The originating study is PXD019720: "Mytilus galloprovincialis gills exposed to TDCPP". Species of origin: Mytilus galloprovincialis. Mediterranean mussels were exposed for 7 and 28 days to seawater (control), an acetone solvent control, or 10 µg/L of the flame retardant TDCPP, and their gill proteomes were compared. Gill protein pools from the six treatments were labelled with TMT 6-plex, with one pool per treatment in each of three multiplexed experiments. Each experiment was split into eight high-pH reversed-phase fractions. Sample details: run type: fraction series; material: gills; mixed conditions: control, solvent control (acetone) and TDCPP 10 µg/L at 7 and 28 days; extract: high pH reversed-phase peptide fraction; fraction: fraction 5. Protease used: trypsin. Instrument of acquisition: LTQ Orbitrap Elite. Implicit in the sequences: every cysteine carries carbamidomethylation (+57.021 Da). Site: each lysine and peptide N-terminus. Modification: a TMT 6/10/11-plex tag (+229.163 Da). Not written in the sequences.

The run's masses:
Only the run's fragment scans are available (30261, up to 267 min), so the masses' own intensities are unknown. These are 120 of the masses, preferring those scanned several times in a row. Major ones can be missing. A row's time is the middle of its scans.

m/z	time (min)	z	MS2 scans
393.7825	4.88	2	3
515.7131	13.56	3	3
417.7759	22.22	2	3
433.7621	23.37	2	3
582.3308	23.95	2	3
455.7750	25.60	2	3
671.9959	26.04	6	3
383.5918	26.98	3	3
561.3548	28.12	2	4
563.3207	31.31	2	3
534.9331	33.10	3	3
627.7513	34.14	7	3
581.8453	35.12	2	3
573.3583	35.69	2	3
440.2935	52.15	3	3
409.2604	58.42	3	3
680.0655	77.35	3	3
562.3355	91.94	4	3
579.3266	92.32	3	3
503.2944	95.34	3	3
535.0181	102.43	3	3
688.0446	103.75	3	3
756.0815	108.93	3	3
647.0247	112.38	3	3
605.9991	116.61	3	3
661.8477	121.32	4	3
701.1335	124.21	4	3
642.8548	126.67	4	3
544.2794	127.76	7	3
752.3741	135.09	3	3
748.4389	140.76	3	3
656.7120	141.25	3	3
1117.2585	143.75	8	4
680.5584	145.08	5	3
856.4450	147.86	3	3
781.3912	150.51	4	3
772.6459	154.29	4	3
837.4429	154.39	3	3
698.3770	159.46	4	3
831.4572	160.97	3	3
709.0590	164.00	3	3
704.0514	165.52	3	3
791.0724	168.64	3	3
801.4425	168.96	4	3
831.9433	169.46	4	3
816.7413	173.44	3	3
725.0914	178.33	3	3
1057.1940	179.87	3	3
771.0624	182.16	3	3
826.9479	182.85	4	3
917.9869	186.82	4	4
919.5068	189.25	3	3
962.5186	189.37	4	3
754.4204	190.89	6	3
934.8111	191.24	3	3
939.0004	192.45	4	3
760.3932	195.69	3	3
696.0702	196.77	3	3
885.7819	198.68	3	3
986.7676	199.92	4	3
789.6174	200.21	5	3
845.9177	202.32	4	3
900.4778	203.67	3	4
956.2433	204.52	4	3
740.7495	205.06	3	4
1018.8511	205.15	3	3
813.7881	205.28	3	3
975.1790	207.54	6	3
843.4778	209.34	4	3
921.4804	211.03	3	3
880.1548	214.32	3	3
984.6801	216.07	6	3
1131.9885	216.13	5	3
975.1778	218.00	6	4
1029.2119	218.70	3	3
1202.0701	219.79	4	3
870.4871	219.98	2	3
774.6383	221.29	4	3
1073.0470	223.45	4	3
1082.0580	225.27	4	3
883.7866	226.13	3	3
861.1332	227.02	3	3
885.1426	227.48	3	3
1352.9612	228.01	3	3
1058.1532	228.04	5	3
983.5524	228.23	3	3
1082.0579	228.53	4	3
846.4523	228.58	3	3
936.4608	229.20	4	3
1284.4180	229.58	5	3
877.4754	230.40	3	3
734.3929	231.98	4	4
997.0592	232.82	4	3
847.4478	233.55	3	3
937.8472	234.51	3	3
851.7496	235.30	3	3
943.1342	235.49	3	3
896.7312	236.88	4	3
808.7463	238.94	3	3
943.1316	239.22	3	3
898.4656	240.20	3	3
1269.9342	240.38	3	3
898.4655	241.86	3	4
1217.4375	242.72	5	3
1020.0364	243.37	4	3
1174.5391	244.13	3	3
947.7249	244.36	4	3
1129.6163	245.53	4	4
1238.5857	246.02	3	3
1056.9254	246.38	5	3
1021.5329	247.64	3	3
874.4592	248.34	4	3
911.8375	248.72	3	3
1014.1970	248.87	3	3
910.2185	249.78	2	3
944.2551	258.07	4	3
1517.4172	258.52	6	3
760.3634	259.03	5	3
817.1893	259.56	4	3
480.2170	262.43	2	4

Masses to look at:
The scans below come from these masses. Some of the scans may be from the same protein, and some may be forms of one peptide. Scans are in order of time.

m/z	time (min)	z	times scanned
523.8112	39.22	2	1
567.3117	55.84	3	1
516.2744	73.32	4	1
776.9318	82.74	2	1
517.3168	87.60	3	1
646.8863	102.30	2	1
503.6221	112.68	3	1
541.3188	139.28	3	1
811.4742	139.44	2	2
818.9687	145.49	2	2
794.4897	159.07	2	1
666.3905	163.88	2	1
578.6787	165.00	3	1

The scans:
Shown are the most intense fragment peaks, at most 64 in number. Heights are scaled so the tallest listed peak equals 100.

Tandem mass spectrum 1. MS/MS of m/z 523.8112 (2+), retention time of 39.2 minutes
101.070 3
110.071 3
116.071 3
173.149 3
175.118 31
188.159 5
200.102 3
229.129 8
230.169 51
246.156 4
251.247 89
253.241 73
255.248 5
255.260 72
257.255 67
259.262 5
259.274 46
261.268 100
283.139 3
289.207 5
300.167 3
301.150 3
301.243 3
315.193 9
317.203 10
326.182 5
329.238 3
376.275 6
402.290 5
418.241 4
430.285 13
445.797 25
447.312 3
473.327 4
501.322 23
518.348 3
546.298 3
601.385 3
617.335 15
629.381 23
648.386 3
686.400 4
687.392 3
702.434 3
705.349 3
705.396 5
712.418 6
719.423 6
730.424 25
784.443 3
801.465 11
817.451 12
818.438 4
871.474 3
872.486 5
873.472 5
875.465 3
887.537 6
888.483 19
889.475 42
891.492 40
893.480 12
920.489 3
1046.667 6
Shortlist:
* SIAQTAAR | 99%
Protein: Dynein heavy chain, axonemal (MGAL_10B071738, A0A8B6E1I1)
Annotation: Q immonium = 101.070, y1 = 175.118, y2-NH3 = 229.129, cleaved tag = 230.169, y2 = 246.156, internal AQT-H2O = 283.139, a1 = 289.207, y3-NH3 = 300.167, internal AQT = 301.150, b1 = 317.203, a2 = 402.290, y4 = 418.241, b2 = 430.285, a3 = 473.327, b3 = 501.322, y5 = 546.298, a4 = 601.385, y6 = 617.335, b4 = 629.381, a5 = 702.434, b5-H2O = 712.418, b5 = 730.424, b6-NH3 = 784.443, b6 = 801.465

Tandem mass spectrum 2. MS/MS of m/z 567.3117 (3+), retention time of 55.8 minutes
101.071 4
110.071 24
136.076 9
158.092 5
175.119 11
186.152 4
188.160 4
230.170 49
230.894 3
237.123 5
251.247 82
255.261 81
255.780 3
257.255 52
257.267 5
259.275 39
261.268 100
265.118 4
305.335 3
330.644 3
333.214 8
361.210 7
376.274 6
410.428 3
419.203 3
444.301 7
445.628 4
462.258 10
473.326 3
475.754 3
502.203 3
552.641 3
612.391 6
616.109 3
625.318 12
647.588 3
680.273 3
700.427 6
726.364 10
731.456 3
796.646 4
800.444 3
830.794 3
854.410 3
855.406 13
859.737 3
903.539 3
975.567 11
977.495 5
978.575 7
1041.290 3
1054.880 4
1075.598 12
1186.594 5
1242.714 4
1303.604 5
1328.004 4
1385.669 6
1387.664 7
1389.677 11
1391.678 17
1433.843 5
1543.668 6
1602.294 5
Shortlist:
* MTYTEQANKR | 90%
Protein: Dynein heavy chain, axonemal (MGAL_10B071738, A0A8B6E1I1)
Annotation: Q immonium = 101.071, Y immonium = 136.076, y1-NH3 = 158.092, y1 = 175.119, cleaved tag = 230.170, a1 = 333.214, b1 = 361.210, b2 = 462.258, b3 = 625.318, y4-NH3 = 700.427, b4 = 726.364, b5 = 855.406, y7 = 1075.598

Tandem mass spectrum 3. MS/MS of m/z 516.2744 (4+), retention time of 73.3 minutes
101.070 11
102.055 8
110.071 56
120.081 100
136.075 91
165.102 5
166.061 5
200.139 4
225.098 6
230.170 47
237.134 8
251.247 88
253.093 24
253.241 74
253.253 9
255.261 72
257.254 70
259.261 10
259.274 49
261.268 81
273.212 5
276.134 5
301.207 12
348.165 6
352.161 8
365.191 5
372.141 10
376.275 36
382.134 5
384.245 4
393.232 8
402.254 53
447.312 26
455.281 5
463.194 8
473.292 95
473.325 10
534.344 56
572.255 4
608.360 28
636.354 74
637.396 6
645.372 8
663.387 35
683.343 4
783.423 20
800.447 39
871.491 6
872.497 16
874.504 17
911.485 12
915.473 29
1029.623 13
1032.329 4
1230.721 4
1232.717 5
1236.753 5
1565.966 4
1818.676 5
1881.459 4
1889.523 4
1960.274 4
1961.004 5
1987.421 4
Shortlist:
* ATAYFQVHDHESAK | 99%
Protein: FK506-binding protein 4/5 (MGAL_10B038088, A0A8B6G5C9)
Annotation: Q immonium = 101.070, E immonium = 102.055, H immonium = 110.071, F immonium = 120.081, Y immonium = 136.075, internal HD-CO = 225.098, cleaved tag = 230.170, internal VH = 237.134, internal HD = 253.093, a1 = 273.212, internal FQ = 276.134, b1 = 301.207, internal VHD = 352.161, internal QVH = 365.191, y1 = 376.275, internal DHE = 382.134, b2-H2O = 384.245, b2 = 402.254, y2 = 447.312, b3-H2O = 455.281, b3 = 473.292, y3 = 534.344, a4 = 608.360, b4 = 636.354, y4-H2O = 645.372, y4 = 663.387, b5 = 783.423, y5 = 800.447, b6 = 911.485, y6 = 915.473

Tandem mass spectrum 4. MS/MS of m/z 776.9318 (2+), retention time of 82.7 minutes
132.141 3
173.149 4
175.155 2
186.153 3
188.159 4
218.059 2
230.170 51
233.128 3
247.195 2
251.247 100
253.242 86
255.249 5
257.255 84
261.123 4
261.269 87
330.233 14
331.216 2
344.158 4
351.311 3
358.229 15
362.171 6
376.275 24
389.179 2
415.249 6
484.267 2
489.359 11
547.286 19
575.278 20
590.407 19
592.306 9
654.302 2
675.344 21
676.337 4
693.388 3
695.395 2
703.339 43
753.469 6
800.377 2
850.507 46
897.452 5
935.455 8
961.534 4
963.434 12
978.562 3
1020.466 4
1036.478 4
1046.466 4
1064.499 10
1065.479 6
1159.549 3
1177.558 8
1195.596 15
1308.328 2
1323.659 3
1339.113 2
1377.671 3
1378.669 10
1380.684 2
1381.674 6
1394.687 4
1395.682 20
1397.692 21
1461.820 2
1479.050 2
Shortlist:
* QGCQPYTIK | 99%
Protein: Cathepsin B-like cysteine proteinase (MGAL_10B076451, A0A8B6DHE3)
Annotation: cleaved tag = 230.170, a1 = 330.233, internal PYT-H2O = 344.158, b1 = 358.229, internal PYT = 362.171, y1 = 376.275, internal QPY = 389.179, b2 = 415.249, y2 = 489.359, a3 = 547.286, b3 = 575.278, y3 = 590.407, a4 = 675.344, b4 = 703.339, y4 = 753.469, b7 = 1064.499

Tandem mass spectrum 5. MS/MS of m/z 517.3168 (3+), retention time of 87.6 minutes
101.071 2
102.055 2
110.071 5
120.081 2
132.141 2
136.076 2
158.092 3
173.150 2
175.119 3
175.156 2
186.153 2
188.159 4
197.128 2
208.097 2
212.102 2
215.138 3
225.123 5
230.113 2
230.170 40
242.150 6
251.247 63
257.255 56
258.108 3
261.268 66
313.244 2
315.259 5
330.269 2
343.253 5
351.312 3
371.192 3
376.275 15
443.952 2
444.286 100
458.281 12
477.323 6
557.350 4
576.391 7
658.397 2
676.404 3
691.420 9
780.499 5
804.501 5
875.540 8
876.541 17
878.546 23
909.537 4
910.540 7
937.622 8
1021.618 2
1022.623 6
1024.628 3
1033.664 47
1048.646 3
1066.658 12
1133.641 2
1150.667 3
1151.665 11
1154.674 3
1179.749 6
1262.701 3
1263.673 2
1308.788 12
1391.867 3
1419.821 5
Shortlist: no peptide assigned

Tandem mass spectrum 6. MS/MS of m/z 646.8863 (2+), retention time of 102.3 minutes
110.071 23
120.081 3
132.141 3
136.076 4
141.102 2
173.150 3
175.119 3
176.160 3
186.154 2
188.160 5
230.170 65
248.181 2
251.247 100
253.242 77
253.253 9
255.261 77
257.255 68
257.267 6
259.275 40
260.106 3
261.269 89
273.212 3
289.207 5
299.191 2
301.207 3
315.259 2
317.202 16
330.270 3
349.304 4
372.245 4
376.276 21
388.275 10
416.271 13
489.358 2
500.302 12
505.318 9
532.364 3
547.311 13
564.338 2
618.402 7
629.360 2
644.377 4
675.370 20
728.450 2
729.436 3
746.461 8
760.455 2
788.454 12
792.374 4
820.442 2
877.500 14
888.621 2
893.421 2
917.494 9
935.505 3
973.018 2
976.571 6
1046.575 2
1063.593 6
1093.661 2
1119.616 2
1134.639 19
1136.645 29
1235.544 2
Shortlist:
* SVMQLEK | 99%
Protein: Dynein heavy chain, axonemal (MGAL_10B071738, A0A8B6E1I1)
Annotation: cleaved tag = 230.170, a1 = 289.207, b1 = 317.202, y1 = 376.276, a2 = 388.275, b2 = 416.271, y2 = 505.318, b3 = 547.311, y3 = 618.402, b4 = 675.370, y4-H2O = 728.450, y4-NH3 = 729.436, y4 = 746.461, a5 = 760.455, b5 = 788.454, y5 = 877.500, b6 = 917.494, y6 = 976.571

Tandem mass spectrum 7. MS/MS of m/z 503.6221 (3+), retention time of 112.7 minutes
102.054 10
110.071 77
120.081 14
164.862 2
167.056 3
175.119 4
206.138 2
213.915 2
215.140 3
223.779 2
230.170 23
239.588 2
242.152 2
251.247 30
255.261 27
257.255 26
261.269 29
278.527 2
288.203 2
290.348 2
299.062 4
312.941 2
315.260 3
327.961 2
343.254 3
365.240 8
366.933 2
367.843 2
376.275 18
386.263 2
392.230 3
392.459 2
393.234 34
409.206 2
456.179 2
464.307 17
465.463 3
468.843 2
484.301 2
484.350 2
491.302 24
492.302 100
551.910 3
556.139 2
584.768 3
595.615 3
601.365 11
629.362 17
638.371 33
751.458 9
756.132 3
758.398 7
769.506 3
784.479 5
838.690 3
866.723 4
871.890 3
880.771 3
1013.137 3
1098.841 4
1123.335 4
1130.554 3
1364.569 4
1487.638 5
Shortlist:
* YVHELFDK | 99%
Protein: Phosphoinositide phospholipase C (MGAL_10B037915, A0A8B6FRA2)
Annotation: E immonium = 102.054, H immonium = 110.071, F immonium = 120.081, cleaved tag = 230.170, a1 = 365.240, y1 = 376.275, b1 = 393.234, a2 = 464.307, y2 = 491.302, b2 = 492.302, a3 = 601.365, b3 = 629.362, y3 = 638.371, y4 = 751.458, b4 = 758.398

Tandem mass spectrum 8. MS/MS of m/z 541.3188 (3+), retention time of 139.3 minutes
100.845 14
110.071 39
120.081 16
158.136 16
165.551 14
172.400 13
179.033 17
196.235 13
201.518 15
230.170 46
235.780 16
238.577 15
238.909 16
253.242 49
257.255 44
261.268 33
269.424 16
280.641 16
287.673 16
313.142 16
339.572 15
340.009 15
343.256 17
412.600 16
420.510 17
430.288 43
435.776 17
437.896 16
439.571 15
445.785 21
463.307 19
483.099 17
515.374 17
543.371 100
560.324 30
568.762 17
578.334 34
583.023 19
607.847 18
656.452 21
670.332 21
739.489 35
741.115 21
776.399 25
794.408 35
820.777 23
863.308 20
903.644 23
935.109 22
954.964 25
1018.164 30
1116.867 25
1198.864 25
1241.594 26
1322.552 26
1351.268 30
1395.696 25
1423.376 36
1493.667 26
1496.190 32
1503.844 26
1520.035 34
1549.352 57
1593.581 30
Shortlist:
* LSILTADTDSK | 99%
Protein: Dynactin 2 (MGAL_10B003874, A0A8B6GFK9)
Annotation: cleaved tag = 230.170, b1 = 343.256, b2 = 430.288, y2 = 463.307, a3 = 515.374, b3 = 543.371, y3-H2O = 560.324, y3 = 578.334, b4 = 656.452, b5-H2O = 739.489, y5-H2O = 776.399, y5 = 794.408

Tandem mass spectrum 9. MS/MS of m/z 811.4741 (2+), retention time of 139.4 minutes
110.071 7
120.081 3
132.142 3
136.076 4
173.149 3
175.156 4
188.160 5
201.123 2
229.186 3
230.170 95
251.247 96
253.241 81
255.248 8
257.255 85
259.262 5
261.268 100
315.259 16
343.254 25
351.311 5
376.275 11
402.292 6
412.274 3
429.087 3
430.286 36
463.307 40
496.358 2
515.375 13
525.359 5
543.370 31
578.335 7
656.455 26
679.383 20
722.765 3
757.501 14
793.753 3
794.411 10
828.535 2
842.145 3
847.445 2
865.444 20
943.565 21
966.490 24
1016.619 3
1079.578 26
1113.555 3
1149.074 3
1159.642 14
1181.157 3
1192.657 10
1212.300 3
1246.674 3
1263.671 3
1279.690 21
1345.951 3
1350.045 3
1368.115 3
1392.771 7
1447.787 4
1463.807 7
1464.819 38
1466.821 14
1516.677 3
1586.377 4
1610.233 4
The same neutral mass as scan 8, in a different charge state and at about the same time. Recurring here: scan 8's b1, b2, b3, b4, y2, y3 and y5.
Shortlist:
* LSILTADTDSK | 99%
Protein: Dynactin 2 (MGAL_10B003874, A0A8B6GFK9)
Annotation: cleaved tag = 230.170, a1 = 315.259, b1 = 343.254, y1 = 376.275, a2 = 402.292, b2-H2O = 412.274, b2 = 430.286, y2 = 463.307, a3 = 515.375, b3-H2O = 525.359, b3 = 543.370, y3 = 578.335, b4 = 656.455, y4 = 679.383, b5 = 757.501, y5 = 794.411, b6 = 828.535, y6 = 865.444, b7 = 943.565, y7 = 966.490, y8 = 1079.578, b9 = 1159.642, y9 = 1192.657, b10 = 1246.674, y10 = 1279.690

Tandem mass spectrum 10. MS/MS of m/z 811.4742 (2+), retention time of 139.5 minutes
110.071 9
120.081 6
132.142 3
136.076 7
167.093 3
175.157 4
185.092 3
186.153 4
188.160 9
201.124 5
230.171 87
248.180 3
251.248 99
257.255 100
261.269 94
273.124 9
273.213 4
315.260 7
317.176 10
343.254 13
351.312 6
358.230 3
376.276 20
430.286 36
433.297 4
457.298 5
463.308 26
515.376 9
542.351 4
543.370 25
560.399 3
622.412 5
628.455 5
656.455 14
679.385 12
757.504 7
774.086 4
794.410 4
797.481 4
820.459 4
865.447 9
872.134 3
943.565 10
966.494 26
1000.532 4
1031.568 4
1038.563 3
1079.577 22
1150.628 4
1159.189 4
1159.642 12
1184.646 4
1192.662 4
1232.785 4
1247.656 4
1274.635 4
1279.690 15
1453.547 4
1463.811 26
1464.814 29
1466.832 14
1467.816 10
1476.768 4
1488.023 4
The same precursor as scan 9 and at about the same time. Shared peaks include scan 9's y2, y4, y5, y6, y7, y8, y9 and y10.
Shortlist:
* LSILTADTDSK | 99%
Protein: Dynactin 2 (MGAL_10B003874, A0A8B6GFK9)
Annotation: cleaved tag = 230.171, a1 = 315.260, b1 = 343.254, y1 = 376.276, b2 = 430.286, y2 = 463.308, a3 = 515.376, b3 = 543.370, b4 = 656.455, y4 = 679.385, b5 = 757.504, y5 = 794.410, y6 = 865.447, b7 = 943.565, y7 = 966.494, y8 = 1079.577, b9 = 1159.642, y9 = 1192.662, y10 = 1279.690

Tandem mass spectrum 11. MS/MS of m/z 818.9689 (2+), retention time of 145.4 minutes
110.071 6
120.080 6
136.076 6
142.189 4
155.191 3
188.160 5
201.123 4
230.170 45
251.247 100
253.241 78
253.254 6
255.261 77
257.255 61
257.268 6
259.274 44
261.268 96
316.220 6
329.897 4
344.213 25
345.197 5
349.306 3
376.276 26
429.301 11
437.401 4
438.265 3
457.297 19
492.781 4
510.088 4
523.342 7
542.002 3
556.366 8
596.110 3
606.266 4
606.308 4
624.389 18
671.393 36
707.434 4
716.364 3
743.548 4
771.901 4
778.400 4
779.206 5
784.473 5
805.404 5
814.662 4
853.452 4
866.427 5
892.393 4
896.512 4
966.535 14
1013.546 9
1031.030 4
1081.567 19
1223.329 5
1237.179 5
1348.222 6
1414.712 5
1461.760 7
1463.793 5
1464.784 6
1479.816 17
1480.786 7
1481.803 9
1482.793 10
Shortlist:
* NLVDINDTFK | 99%
Protein: Dynein heavy chain, axonemal (MGAL_10B071738, A0A8B6E1I1)
Annotation: F immonium = 120.080, cleaved tag = 230.170, a1 = 316.220, b1 = 344.213, y1 = 376.276, a2 = 429.301, b2 = 457.297, y2 = 523.342, b3 = 556.366, y3 = 624.389, b4 = 671.393, b5 = 784.473, y5 = 853.452, y6 = 966.535, b7 = 1013.546, y7 = 1081.567

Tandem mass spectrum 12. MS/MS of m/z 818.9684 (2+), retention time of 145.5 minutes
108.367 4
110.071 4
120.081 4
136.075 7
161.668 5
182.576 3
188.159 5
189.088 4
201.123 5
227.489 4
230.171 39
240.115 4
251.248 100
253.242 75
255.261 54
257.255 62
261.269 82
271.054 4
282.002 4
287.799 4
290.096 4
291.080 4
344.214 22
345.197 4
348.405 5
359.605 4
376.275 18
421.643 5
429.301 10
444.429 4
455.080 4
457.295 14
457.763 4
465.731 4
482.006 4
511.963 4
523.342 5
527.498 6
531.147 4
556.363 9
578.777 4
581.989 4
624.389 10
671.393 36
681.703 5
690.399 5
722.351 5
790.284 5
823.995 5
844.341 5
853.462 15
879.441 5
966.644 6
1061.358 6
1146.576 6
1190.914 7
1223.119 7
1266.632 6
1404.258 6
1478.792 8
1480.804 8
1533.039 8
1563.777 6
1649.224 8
Same precursor as scan 11 and at about the same time. Recurring here: that scan's b1, b2, b3, b4, y1, y2, y3 and y5.
Shortlist:
* NLVDINDTFK | 99%
Protein: Dynein heavy chain, axonemal (MGAL_10B071738, A0A8B6E1I1)
Annotation: F immonium = 120.081, cleaved tag = 230.171, b1 = 344.214, y1 = 376.275, a2 = 429.301, b2 = 457.295, y2 = 523.342, b3 = 556.363, y3 = 624.389, b4 = 671.393, y5 = 853.462

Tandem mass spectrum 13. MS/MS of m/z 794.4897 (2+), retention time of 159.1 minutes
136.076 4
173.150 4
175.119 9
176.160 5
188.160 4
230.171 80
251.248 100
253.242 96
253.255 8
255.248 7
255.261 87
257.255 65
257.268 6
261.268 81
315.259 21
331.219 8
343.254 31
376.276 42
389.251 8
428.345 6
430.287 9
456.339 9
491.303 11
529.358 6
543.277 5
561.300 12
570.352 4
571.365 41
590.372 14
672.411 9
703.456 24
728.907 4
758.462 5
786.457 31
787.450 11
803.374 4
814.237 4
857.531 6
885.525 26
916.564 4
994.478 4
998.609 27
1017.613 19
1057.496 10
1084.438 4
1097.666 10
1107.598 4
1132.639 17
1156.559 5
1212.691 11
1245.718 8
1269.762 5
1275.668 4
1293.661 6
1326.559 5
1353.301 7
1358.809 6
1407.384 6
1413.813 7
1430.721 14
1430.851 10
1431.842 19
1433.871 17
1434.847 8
Shortlist:
* LLDTNVLVDK | 99%
Protein: Dynein heavy chain, axonemal (MGAL_10B071738, A0A8B6E1I1)
Annotation: cleaved tag = 230.171, a1 = 315.259, b1 = 343.254, y1 = 376.276, a2 = 428.345, b2 = 456.339, y2 = 491.303, b3 = 571.365, y3 = 590.372, b4 = 672.411, y4 = 703.456, a5 = 758.462, b5 = 786.457, a6 = 857.531, b6 = 885.525, y6 = 916.564, b7 = 998.609, y7 = 1017.613, y8 = 1132.639, y9 = 1245.718

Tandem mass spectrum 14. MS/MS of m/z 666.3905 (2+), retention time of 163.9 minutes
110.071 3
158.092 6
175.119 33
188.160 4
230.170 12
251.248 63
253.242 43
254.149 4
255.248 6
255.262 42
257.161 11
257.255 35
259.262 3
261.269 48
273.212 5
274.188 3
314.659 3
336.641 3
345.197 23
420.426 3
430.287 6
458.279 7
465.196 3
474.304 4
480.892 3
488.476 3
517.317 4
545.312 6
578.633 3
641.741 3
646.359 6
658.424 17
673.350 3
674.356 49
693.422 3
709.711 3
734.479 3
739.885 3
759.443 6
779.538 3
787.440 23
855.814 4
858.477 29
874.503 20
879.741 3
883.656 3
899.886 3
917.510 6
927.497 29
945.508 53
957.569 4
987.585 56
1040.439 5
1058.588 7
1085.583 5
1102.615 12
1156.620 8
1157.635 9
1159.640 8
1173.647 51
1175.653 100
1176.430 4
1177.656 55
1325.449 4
Shortlist:
* DLSELASIVR | 99%
Protein: Dynein heavy chain, axonemal (MGAL_10B071738, A0A8B6E1I1)
Annotation: y1-NH3 = 158.092, y1 = 175.119, cleaved tag = 230.170, y2-NH3 = 257.161, y2 = 274.188, b1 = 345.197, a2 = 430.287, b2 = 458.279, y4 = 474.304, a3 = 517.317, b3 = 545.312, a4 = 646.359, y6 = 658.424, b4 = 674.356, a5 = 759.443, b5 = 787.440, b6 = 858.477, y8 = 874.503, a7 = 917.510, b7-H2O = 927.497, b7 = 945.508, y9 = 987.585, b8 = 1058.588

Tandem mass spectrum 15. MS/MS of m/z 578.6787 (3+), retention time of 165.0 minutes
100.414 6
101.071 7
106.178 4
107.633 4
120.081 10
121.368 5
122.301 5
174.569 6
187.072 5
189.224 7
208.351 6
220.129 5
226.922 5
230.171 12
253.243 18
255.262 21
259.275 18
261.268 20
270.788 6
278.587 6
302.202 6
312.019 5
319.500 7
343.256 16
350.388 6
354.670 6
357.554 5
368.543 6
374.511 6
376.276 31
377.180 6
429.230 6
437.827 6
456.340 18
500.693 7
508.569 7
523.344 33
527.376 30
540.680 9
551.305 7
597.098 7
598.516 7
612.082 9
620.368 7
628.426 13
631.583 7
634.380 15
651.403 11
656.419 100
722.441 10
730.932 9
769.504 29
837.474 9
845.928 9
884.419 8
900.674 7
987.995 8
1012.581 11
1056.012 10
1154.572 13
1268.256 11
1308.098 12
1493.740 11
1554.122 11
Shortlist:
* LIAELQDAQFK | 99%
Protein: Dynein heavy chain, axonemal (MGAL_10B071738, A0A8B6E1I1)
Annotation: Q immonium = 101.071, F immonium = 120.081, internal DA = 187.072, cleaved tag = 230.171, b1 = 343.256, y1 = 376.276, b2 = 456.340, y2 = 523.344, b3 = 527.376, a4 = 628.426, y3-NH3 = 634.380, y3 = 651.403, b4 = 656.419, y4 = 722.441, b5 = 769.504, y5 = 837.474, b7 = 1012.581

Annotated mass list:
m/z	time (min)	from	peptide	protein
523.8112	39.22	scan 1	SIAQTAAR	Dynein heavy chain, axonemal (A0A8B6E1I1)
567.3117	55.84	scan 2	MTYTEQANKR	Dynein heavy chain, axonemal (A0A8B6E1I1)
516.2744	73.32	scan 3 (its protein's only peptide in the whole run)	ATAYFQVHDHESAK	FK506-binding protein 4/5 (A0A8B6G5C9) (rests on one peptide)
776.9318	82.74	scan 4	QGCQPYTIK	Cathepsin B-like cysteine proteinase (A0A8B6DHE3)
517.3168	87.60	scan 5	unknown	-
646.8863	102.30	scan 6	SVMQLEK	Dynein heavy chain, axonemal (A0A8B6E1I1)
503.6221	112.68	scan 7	YVHELFDK	Phosphoinositide phospholipase C (A0A8B6FRA2)
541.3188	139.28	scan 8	LSILTADTDSK	Dynactin 2 (A0A8B6GFK9)
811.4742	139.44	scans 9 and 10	LSILTADTDSK	Dynactin 2 (A0A8B6GFK9)
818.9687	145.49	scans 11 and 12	NLVDINDTFK	Dynein heavy chain, axonemal (A0A8B6E1I1)
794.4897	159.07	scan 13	LLDTNVLVDK	Dynein heavy chain, axonemal (A0A8B6E1I1)
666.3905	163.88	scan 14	DLSELASIVR	Dynein heavy chain, axonemal (A0A8B6E1I1)
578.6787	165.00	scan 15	LIAELQDAQFK	Dynein heavy chain, axonemal (A0A8B6E1I1)

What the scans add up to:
- Scans 1, 2, 6, 11, 12, 13, 14 and 15: 7 peptides of Dynein heavy chain, axonemal (MGAL_10B071738, A0A8B6E1I1). These scans cover residues 445-454, 749-759, 969-975, 1388-1397, 2706-2715, 2960-2967 and 3427-3436 of its 4170 residues.